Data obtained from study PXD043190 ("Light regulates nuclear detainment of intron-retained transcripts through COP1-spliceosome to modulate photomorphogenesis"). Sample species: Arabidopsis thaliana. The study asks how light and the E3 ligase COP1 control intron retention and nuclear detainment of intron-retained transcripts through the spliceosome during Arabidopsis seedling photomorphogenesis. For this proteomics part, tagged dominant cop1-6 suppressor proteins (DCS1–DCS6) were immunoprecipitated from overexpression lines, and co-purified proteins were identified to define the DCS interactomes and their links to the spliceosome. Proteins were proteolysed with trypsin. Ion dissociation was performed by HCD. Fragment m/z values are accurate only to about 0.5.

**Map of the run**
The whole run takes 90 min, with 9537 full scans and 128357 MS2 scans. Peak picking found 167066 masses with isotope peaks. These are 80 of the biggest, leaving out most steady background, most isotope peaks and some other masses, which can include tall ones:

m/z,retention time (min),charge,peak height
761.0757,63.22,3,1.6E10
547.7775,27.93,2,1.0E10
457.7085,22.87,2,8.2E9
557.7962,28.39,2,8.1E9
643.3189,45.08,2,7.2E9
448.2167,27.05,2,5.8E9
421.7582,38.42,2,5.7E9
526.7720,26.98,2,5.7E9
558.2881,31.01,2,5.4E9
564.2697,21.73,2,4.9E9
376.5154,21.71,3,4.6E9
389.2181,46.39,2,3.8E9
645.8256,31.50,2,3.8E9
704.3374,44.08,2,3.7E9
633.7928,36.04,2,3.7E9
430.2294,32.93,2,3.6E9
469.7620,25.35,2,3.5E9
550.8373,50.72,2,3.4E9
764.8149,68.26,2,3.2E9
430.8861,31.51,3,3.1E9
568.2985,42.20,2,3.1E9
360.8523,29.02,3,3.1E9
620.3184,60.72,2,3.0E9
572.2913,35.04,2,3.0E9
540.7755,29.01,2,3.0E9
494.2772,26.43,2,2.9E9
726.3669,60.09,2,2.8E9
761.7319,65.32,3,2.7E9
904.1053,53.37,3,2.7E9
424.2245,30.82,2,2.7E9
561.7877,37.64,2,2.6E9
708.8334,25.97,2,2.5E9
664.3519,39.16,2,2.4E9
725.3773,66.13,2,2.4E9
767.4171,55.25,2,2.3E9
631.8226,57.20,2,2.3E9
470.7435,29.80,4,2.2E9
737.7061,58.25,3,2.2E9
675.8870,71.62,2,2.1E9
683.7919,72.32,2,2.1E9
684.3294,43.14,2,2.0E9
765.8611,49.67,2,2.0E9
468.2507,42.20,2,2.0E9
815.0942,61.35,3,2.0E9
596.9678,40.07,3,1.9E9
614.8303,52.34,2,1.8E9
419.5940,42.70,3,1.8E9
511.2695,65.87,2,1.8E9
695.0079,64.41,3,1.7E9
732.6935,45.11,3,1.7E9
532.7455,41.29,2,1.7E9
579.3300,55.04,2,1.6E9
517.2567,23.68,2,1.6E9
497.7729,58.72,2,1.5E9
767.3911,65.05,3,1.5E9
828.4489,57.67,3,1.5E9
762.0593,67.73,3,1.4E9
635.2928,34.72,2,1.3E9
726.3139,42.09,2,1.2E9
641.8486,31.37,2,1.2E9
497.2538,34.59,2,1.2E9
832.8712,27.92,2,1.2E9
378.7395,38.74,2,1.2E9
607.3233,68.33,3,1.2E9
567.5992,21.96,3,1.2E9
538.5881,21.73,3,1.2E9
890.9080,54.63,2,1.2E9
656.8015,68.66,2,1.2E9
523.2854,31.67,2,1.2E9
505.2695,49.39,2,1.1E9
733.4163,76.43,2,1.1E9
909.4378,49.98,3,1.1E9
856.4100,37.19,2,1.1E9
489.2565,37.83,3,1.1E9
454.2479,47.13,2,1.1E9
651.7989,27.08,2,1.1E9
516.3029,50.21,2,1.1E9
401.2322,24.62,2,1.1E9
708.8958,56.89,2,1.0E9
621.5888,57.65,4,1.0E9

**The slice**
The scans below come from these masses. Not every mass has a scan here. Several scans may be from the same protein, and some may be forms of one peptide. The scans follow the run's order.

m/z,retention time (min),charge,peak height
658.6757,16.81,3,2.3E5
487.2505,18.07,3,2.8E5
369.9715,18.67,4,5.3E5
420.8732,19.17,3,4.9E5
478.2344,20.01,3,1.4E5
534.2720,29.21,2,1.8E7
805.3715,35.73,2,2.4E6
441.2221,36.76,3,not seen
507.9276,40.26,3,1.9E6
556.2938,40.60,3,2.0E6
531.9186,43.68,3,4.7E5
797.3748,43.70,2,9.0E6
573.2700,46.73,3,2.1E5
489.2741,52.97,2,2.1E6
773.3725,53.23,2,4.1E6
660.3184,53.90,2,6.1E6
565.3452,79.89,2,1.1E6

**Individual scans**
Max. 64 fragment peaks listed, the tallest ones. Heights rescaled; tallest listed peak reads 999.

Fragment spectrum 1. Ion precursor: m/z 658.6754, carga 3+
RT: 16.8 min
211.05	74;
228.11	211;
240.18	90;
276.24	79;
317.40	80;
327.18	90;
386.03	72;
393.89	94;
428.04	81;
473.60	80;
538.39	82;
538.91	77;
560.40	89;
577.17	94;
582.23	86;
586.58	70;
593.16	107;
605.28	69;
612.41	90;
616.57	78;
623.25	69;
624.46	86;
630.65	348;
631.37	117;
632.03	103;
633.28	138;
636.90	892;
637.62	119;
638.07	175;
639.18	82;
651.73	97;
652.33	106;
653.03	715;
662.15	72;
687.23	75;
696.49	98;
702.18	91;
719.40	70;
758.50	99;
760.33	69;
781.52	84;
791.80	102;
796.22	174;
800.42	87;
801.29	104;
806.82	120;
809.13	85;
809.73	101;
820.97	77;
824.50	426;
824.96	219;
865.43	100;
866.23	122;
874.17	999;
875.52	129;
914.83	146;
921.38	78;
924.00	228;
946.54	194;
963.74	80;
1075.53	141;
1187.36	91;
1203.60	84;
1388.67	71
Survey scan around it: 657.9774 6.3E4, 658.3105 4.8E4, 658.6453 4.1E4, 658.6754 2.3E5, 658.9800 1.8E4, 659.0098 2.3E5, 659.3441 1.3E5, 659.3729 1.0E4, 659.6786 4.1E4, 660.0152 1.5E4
Assignment: KVVGSDNAQESTKPKEEK
P(correct): 0.99
Assignments: b2-NH3 211.05, b2 228.11, y2 276.24, b3 327.18, y9++ 538.39, y5-H2O 612.41, y5 630.65, prec-H2O+++ 653.03, y6 758.50, y14++ 796.22, y15++ 824.50, y16++ 874.17, y8 946.54, y9 1075.53, y10 1203.60, y12 1388.67

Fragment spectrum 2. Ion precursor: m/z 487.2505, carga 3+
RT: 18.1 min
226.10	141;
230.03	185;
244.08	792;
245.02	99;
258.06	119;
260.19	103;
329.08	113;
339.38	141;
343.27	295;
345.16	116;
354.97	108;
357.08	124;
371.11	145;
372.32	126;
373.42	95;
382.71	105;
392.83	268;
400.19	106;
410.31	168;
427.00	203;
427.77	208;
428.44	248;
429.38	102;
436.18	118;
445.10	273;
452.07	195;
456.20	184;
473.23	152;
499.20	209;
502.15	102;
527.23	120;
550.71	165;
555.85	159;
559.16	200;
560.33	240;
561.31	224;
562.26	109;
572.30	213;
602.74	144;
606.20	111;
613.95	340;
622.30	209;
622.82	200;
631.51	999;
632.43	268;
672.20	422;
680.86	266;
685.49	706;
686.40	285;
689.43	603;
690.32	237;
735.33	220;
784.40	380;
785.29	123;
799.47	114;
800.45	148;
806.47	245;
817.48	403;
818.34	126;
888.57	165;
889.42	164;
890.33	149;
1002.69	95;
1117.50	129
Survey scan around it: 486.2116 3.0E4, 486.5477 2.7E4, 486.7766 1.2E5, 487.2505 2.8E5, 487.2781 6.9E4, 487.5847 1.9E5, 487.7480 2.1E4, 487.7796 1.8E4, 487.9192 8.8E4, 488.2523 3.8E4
Assignment: VVGSDNAQESTKPK
P(correct): 0.99
Assignments: y2 244.08, b4 343.27, y3 372.32, y8++ 445.10, y4 473.23, y5 560.33, b6 572.30, y11++ 602.74, y12++ 631.51, y13++ 680.86, y6 689.43, y6 isotope 690.32, y7-NH3 800.45, y7 817.48, y7 isotope 818.34, y8 888.57, y9 1002.69, y10 1117.50

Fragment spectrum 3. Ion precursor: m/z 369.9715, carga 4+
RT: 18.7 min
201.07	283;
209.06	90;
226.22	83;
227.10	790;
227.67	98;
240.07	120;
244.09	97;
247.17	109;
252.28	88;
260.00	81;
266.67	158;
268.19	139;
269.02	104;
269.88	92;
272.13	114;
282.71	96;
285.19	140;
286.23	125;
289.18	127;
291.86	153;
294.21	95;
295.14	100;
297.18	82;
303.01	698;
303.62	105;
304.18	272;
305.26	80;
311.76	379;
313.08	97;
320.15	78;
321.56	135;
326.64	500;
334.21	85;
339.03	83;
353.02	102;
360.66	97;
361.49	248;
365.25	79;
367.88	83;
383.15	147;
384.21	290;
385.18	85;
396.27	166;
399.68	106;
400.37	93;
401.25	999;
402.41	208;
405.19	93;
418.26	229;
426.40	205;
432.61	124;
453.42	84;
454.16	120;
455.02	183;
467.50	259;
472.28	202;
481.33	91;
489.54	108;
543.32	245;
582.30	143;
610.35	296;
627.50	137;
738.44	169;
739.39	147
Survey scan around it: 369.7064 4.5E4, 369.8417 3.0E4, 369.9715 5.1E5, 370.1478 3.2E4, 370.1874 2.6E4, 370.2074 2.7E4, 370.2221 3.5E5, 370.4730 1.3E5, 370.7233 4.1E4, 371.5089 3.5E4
Assignment: RKPVEKPVAAPER
P(correct): 0.99
Assignments: b2-NH3 268.19, b2 285.19, y2 304.18, b3-NH3 365.25, y3-NH3 384.21, y3-NH3 isotope 385.18, y3 401.25, y3 isotope 402.41, b7++ 418.26, y4 472.28, b4 481.33, y5 543.32, b5 610.35, b6 738.44

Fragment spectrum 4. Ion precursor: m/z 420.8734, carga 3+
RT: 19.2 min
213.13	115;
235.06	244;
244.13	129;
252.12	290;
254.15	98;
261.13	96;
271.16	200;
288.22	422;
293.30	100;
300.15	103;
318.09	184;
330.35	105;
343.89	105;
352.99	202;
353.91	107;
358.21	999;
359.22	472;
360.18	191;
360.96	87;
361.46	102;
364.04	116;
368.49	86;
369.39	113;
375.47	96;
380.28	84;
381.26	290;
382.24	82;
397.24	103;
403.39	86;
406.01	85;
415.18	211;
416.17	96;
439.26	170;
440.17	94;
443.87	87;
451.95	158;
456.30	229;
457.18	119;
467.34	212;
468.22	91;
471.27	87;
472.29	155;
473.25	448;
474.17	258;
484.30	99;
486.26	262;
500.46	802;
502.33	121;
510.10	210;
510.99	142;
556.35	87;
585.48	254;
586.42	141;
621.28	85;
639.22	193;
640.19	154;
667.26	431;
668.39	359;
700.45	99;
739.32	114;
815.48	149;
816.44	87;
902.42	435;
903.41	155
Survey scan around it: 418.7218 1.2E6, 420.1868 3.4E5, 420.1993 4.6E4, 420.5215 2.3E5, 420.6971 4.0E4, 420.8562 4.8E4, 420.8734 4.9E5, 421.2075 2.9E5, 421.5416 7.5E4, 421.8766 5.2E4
Assignment: SSSPSDDVKPGGK
P(correct): 0.99
Assignments: b3-H2O or y3-NH3 244.13, y3 261.13, y6++ 293.30, y4 358.21, prec-H2O+++ 415.18, y9++ 451.95, y5 486.26, y10++ 500.46, y7 700.45, y8 815.48, y8 isotope 816.44, y9 902.42

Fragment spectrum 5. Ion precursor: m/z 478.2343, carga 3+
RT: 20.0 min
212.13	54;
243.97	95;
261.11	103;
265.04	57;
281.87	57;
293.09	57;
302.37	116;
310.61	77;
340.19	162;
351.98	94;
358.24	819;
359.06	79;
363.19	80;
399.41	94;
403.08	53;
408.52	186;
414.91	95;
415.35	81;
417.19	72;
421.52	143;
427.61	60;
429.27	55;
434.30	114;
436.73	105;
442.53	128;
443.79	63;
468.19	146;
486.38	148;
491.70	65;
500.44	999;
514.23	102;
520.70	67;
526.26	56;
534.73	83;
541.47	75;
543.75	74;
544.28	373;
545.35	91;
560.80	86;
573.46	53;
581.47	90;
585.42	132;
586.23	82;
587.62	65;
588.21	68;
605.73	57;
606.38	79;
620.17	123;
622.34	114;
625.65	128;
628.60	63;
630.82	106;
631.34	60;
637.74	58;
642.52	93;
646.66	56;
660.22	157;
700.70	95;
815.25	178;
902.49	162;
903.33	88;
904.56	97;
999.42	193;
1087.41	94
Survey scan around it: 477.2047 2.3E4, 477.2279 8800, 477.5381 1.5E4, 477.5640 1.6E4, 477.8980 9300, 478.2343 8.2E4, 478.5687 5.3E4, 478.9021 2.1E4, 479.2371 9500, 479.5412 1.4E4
Compared with scan 4, this peptide measures about 172.08 Da heavier. Shared peaks include that scan's y3, y4, y5, y9 and y10++.
Assignment: ATSSSPSDDVKPGGK
P(correct): 0.99
Assignments: y5++ or y3-NH3 243.97, y3 261.11, y4-H2O 340.19, y4 358.24, y4 isotope 359.06, y8-H2O++ 399.41, y8++ 408.52, b5 434.30, y5 486.38, y10++ 500.44, y11++ 543.75, y6 585.42, y12++ 587.62, b13-H2O++ 606.38, y13++ 630.82, y9 902.49, y9 isotope 903.33, y10 999.42

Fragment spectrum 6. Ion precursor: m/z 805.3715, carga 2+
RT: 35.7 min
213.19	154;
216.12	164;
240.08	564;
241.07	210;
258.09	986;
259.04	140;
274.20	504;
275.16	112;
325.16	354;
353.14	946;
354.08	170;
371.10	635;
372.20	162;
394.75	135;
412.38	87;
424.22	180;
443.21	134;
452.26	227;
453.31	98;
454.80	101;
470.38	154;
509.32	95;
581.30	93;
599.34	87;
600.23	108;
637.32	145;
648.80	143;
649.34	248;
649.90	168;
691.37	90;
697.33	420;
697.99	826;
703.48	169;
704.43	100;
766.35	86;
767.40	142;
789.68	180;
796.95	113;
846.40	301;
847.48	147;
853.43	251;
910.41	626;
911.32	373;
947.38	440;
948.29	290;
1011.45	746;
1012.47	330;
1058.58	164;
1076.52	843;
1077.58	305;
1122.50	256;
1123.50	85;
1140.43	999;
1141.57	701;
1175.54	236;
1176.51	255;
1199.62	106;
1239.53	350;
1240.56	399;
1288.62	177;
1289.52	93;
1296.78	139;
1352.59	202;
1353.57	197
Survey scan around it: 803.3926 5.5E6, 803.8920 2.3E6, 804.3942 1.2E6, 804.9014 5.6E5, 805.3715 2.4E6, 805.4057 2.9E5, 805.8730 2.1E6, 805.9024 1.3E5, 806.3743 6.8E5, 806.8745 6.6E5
Assignment: EQLVETGSETM(ox)DVR
P(correct): 0.99
Assignments: b2-H2O 240.08, b2 258.09, y2 274.20, b3-H2O 353.14, b3 371.10, b4-H2O 452.26, b4 470.38, b5-H2O 581.30, b5 599.34, y5 637.32, y6 766.35, y7 853.43, y8 910.41, y8 isotope 911.32, y9 1011.45, y9 isotope 1012.47, y10-H2O 1122.50, y10 1140.43, y10 isotope 1141.57, y11 1239.53, y12 1352.59, y12 isotope 1353.57

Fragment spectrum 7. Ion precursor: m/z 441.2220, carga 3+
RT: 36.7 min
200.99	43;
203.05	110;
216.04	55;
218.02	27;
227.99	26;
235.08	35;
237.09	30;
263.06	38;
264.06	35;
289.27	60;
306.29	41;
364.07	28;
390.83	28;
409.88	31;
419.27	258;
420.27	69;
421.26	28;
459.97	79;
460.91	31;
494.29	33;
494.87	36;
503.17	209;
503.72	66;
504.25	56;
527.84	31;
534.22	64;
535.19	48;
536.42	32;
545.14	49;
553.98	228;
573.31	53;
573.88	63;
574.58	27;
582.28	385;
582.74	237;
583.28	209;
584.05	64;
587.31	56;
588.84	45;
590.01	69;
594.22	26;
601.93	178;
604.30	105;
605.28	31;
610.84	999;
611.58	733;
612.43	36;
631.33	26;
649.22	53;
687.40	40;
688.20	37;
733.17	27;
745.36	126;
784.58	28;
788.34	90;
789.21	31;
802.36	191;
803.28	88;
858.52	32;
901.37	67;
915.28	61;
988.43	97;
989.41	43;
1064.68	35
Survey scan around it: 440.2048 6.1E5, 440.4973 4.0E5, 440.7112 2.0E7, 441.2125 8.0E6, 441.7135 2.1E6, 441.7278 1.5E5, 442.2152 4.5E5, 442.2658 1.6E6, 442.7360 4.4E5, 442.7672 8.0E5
Assignment: TGGTSLRDDIMR
P(correct): 0.99
Assignments: b3 216.04, y3 419.27, y3 isotope 420.27, y8++ 503.17, y4 534.22, y9++ 553.98, y10++ 582.28, y11-H2O++ 601.93, y11++ 610.84, y5-H2O 631.33, y5 649.22, b8 788.34, b8 isotope 789.21, y8-NH3 or a10 988.43

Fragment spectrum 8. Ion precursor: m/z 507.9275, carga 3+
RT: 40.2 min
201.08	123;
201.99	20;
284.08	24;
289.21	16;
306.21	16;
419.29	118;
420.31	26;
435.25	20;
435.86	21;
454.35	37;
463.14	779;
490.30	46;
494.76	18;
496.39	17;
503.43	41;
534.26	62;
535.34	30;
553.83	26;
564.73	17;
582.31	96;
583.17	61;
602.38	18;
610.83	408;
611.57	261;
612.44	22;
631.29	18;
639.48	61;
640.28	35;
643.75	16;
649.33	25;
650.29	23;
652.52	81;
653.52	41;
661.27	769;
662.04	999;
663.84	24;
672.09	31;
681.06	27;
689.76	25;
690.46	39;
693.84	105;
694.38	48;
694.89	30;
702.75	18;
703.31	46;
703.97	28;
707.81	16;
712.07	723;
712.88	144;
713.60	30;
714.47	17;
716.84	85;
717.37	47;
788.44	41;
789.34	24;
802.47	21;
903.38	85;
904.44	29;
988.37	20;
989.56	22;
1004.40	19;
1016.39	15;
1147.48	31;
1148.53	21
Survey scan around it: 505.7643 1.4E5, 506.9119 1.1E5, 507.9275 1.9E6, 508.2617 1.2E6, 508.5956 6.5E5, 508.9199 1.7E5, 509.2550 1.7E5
Against scan 7, the neutral mass is about 200.12 Da heavier. Recurring here: that scan's y3, y4, y5, y8++, y9++, y10++ and y11++.
Assignment: VTTGGTSLRDDIMR
P(correct): 0.99
Assignments: b2 201.08, b3-H2O 284.08, y3 419.29, y3 isotope 420.31, y8++ 503.43, y4 534.26, y4 isotope 535.34, y9++ 553.83, y10++ 582.31, y11++ 610.83, y5 649.33, y12-H2O++ 652.52, y12++ 661.27, y13++ 712.07, b8 717.37, y6-NH3 788.44, y6-NH3 isotope 789.34

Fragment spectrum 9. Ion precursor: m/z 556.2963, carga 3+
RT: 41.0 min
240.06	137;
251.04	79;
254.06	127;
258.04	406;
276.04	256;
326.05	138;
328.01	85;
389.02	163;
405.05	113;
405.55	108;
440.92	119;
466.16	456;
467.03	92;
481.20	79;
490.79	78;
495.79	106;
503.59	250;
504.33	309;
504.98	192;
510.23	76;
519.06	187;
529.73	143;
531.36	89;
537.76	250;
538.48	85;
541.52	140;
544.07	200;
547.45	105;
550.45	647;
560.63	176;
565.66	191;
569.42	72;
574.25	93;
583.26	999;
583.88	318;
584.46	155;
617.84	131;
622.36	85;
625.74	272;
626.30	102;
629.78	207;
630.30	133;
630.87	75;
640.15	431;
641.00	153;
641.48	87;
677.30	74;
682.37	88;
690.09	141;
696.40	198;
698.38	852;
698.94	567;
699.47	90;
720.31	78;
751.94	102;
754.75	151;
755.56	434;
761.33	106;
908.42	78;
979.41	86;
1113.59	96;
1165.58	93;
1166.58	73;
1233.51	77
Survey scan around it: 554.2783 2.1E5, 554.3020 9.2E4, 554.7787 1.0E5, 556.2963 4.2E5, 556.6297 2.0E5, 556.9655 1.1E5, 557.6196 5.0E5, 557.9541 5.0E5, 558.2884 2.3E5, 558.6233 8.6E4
Assignment: GTLHERDVQELIEK
P(correct): 0.99
Assignments: b3-H2O 254.06, y2 276.04, y3 389.02, b7++ 405.05, y11+++ 466.16, y12+++ 503.59, b9++ 519.06, prec-H2O+++ 550.45, y9++ 565.66, b10-H2O++ 574.25, b10++ 583.26, y10++ 629.78, b11++ 640.15, b6-NH3 677.30, b12++ 696.40, y11++ 698.38, b13-H2O++ 751.94, y12++ 754.75, b8 908.42, b10 1165.58, b10 isotope 1166.58

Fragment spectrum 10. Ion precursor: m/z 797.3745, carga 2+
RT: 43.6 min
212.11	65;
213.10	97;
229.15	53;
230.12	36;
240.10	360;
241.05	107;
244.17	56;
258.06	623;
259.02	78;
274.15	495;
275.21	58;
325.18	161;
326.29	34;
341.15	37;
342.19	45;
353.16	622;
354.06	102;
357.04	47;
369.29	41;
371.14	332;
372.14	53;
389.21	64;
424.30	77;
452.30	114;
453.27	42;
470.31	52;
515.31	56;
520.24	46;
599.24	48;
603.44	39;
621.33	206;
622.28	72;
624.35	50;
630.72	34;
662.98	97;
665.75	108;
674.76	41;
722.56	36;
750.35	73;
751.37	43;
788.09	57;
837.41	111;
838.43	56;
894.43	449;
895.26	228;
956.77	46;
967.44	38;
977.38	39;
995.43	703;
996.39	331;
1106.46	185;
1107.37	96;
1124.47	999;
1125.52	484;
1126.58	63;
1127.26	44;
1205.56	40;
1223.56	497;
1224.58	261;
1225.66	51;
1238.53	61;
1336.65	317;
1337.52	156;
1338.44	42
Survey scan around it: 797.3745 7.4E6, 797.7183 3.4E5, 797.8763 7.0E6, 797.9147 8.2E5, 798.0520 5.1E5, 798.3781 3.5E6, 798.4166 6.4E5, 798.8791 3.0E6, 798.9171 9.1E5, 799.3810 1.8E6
Relative to scan 6, the neutral mass is about 15.99 Da lighter. Recurring here: scan 6's b2, b3, b4, b5 and y2. Moved by the same mass: scan 6's y5 to 621.33, y6 to 750.35, y7 to 837.41, y8 to 894.43, y9 to 995.43.
Assignment: EQLVETGSETMDVR
P(correct): 0.99
Assignments: b2-H2O 240.10, b2 258.06, y2 274.15, b3-H2O 353.16, b3-H2O isotope 354.06, b3 371.14, y3 389.21, b4-H2O 452.30, b4 470.31, y4 520.24, b5 599.24, y5 621.33, y5 isotope 622.28, y6 750.35, y6 isotope 751.37, y7 837.41, y7 isotope 838.43, y8 894.43, y8 isotope 895.26, y9-H2O 977.38, y9 995.43, y9 isotope 996.39, y10-H2O 1106.46, y10-H2O isotope 1107.37, y10 1124.47, y10 isotope 1125.52, y11 1223.56, y11 isotope 1224.58, y12 1336.65, y12 isotope 1337.52

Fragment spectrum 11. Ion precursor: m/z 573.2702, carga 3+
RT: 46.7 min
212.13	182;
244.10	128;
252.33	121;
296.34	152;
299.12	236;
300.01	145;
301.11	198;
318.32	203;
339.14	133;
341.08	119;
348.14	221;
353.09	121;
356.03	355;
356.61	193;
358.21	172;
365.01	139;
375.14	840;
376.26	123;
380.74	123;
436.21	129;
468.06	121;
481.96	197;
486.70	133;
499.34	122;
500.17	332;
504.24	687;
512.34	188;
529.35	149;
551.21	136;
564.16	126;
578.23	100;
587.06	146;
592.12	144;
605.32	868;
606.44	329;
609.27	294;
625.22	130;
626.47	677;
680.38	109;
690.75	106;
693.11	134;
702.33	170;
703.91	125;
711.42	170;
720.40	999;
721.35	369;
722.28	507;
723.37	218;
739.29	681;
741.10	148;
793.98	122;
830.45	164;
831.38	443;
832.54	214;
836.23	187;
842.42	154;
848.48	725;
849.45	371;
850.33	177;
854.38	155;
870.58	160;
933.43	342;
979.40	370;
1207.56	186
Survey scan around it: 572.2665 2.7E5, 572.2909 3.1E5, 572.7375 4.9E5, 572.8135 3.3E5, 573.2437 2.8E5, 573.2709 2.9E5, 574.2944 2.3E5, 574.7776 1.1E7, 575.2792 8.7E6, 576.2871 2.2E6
Assignment: NPYHNIMQDTESLR
P(correct): 0.99
Assignments: b2 212.13, y3-NH3 or b3-NH3 358.21, b3 or y3 375.14, b8++ 500.17, y4 504.24, b4 512.34, y5 605.32, y5 isotope 606.44, y6-H2O 702.33, y6 720.40, y6 isotope 721.35, b6-NH3 722.28, b6-NH3 isotope 723.37, b6 739.29, y7 848.48, y7 isotope 849.45, y8 979.40

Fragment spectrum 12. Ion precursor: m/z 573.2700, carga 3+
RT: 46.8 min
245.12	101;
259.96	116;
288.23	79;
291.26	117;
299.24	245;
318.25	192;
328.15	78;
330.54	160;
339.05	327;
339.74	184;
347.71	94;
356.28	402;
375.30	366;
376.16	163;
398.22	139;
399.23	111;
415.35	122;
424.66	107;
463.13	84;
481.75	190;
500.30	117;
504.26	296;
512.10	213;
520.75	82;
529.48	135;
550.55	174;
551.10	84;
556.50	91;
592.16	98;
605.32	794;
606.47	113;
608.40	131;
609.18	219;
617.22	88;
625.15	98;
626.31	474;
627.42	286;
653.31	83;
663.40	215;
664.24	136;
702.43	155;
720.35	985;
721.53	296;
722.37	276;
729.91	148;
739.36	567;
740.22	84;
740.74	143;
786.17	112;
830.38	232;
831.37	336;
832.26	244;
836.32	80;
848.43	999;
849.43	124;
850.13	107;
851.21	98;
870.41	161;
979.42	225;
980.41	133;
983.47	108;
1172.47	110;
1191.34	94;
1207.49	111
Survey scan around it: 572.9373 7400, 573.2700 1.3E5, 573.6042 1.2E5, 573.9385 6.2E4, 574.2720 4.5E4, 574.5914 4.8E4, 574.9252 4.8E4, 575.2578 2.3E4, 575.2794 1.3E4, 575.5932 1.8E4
The same precursor as scan 11 and at about the same time. Recurring here: scan 11's b6, y4, y5, y6, y7 and y8.
Assignment: NPYHNIMQDTESLR
P(correct): 0.99
Assignments: y2 288.23, y3 375.30, y7++ 424.66, y4 504.26, y5 605.32, y5 isotope 606.47, b5 626.31, b11-H2O++ or y11-H2O++ 663.40, y6 720.35, y6 isotope 721.53, b6 739.36, b6 isotope 740.22, y7-NH3 831.37, y7 848.43, y7 isotope 849.43, b7 870.41, y8 979.42, y8 isotope 980.41

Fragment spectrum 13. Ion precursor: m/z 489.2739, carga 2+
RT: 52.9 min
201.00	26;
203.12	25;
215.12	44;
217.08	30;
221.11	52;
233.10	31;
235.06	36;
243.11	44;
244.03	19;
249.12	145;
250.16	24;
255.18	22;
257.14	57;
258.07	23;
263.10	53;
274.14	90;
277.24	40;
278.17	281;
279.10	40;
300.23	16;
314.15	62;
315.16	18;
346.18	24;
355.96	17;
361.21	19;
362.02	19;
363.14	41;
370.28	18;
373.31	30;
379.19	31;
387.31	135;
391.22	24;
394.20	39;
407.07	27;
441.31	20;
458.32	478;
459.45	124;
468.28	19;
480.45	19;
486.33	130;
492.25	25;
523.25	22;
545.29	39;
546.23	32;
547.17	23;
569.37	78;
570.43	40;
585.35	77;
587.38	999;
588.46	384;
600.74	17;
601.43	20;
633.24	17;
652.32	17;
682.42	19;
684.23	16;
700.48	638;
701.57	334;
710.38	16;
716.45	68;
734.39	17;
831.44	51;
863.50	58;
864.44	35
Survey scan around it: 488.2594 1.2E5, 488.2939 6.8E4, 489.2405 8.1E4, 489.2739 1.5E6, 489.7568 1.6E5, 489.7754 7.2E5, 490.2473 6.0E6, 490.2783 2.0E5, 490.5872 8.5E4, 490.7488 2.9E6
Assignment: GGYLEAIVR
P(correct): 0.99
Assignments: y2-NH3 257.14, y2 274.14, b3 278.17, b4-H2O 373.31, y3 387.31, b4 391.22, y4 458.32, y4 isotope 459.45, a5 492.25, y5-H2O 569.37, y5 587.38, y5 isotope 588.46, y6 700.48, y6 isotope 701.57, y7 863.50, y7 isotope 864.44

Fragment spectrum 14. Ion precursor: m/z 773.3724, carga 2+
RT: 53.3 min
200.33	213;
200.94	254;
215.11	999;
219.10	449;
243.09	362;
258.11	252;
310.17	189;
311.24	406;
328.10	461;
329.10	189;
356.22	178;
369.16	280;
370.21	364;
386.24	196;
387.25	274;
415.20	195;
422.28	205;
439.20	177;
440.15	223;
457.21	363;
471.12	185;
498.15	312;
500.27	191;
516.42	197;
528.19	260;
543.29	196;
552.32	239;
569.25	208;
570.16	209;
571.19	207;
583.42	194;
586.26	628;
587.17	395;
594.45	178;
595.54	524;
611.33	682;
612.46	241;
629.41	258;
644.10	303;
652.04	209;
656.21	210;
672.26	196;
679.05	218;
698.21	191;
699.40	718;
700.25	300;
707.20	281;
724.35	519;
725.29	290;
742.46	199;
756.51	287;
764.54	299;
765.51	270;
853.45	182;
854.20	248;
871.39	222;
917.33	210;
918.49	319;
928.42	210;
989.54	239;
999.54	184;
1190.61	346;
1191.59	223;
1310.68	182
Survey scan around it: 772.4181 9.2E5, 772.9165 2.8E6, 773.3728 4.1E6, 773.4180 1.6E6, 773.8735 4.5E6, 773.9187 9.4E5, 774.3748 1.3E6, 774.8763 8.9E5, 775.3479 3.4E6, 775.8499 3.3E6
Assignment: AQQEEIGDGANLTIS
P(correct): 0.99
Assignments: b2 200.33, y2 219.10, b3-H2O 310.17, b3-NH3 311.24, b3 328.10, b4-H2O 439.20, b4-NH3 440.15, b4 457.21, b5-NH3 569.25, b5 586.26, b6 699.40, b6 isotope 700.25, b7 756.51, prec-H2O++ 764.54, b8-H2O 853.45, b8 871.39, b9 928.42, b10 999.54, b13-NH3 1310.68

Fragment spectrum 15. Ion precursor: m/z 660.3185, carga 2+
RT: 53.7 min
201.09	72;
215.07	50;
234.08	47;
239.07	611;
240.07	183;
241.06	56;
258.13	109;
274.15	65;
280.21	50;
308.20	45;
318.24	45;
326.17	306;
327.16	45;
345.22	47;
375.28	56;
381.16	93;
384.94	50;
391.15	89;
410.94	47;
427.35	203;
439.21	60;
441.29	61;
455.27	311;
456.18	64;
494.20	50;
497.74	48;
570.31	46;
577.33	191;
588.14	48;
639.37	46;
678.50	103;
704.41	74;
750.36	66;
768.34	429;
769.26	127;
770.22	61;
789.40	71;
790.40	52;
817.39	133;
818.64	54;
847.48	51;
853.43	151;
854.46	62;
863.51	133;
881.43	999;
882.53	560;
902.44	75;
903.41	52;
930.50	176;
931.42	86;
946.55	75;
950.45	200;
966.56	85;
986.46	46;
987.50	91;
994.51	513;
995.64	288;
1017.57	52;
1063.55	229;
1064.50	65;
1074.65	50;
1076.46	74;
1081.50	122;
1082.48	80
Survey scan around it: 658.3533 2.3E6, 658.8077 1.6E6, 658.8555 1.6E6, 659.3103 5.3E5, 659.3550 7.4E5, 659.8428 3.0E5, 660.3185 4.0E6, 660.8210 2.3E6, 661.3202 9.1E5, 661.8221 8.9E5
Assignment: M(ox)GLHPSEIISGY
P(correct): 0.99
Assignments: y2 239.07, y3-H2O 308.20, b3 318.24, y3 326.17, a4 427.35, y4 439.21, b4 455.27, b4 isotope 456.18, b6 639.37, y7 768.34, y7 isotope 769.26, y8-H2O 847.48, a8 853.43, b8-H2O 863.51, b8 881.43, b8 isotope 882.53, a9 966.56, b9 994.51, b9 isotope 995.64, b10-H2O 1063.55, b10-H2O isotope 1064.50, b10 1081.50, b10 isotope 1082.48

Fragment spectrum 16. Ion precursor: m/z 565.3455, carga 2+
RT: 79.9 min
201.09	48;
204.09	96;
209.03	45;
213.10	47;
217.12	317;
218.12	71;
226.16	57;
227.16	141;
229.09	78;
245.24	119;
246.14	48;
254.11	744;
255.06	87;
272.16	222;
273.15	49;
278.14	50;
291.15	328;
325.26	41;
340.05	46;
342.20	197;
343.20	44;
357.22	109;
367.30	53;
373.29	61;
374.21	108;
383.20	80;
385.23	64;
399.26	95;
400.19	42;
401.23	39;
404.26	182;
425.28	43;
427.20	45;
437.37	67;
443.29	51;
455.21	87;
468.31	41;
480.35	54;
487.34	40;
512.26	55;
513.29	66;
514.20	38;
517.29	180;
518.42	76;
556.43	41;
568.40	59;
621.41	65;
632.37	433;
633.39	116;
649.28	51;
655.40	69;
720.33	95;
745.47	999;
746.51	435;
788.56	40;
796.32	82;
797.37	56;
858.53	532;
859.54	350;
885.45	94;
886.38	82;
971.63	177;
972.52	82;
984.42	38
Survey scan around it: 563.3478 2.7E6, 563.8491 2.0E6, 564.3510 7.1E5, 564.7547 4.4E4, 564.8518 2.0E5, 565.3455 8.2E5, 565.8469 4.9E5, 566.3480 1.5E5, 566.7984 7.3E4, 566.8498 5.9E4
Assignment: GTLLLDLLSGK
P(correct): 0.95
Assignments: y2 204.09, b3-H2O 254.11, b3 272.16, y3 291.15, a4 357.22, b4-H2O 367.30, y7++ 373.29, b4 385.23, y4 404.26, b5-H2O 480.35, y5 517.29, y5 isotope 518.42, prec-H2O++ 556.43, y6 632.37, y6 isotope 633.39, y7 745.47, y7 isotope 746.51, y8 858.53, y8 isotope 859.54, y9 971.63, y9 isotope 972.52

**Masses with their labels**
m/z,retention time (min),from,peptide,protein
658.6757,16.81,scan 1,KVVGSDNAQESTKPKEEK,PDS5C
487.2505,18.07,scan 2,VVGSDNAQESTKPK,PDS5C
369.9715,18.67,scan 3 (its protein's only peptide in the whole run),RKPVEKPVAAPER,Nuclear transport factor 2 (NTF2) family protein with RNA binding (RRM-RBD-RNP motifs) domain-containing protein (F4IT98) (rests on one peptide)
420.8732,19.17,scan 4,SSSPSDDVKPGGK,PYRD
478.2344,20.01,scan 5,ATSSSPSDDVKPGGK,PYRD
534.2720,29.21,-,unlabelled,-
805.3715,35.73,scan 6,EQLVETGSETM(ox)DVR,CCT8
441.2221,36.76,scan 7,TGGTSLRDDIMR,RH6 (or a close relative)
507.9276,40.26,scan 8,VTTGGTSLRDDIMR,RH6 (or a close relative)
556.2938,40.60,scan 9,GTLHERDVQELIEK,VHA-d1 (or a close relative)
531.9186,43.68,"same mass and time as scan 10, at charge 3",EQLVETGSETMDVR,CCT8
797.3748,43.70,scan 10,EQLVETGSETMDVR,CCT8
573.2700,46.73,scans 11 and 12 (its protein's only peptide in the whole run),NPYHNIMQDTESLR,Uncharacterized protein (F4J152) (rests on one peptide)
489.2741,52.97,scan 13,GGYLEAIVR,VHA-d1 (or a close relative)
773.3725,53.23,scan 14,AQQEEIGDGANLTIS,CCT8
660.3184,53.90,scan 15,M(ox)GLHPSEIISGY,CCT8
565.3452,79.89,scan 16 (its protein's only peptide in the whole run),GTLLLDLLSGK,BSK7 (or a close relative) (rests on one peptide)

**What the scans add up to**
- Scans 1 and 2: 2 peptides of Sister chromatid cohesion protein PDS5 homolog C (PDS5C, Q8GUP3). These scans cover residues 524-541 of its 873 residues.
- Scans 4 and 5: 2 peptides of Dihydroorotate dehydrogenase (quinone), mitochondrial (PYRD, P32746). These scans cover residues 220-234 of its 460 residues.
- Scans 6, 10, 14 and 15: 3 peptides of T-complex protein 1 subunit theta (CCT8, Q94K05). These scans cover residues 92-106, 121-132 and 144-157 of its 549 residues.
- Scans 7 and 8: 2 peptides of DEAD-box ATP-dependent RNA helicase 6 (RH6, Q94BV4). These scans cover residues 255-268 of its 528 residues. Each could also come from a close relative.
- Scans 9 and 13: 2 peptides of V-type proton ATPase subunit d1 (VHA-d1, Q9LJI5). These scans cover residues 13-21 and 115-128 of its 351 residues. Each could also come from a close relative.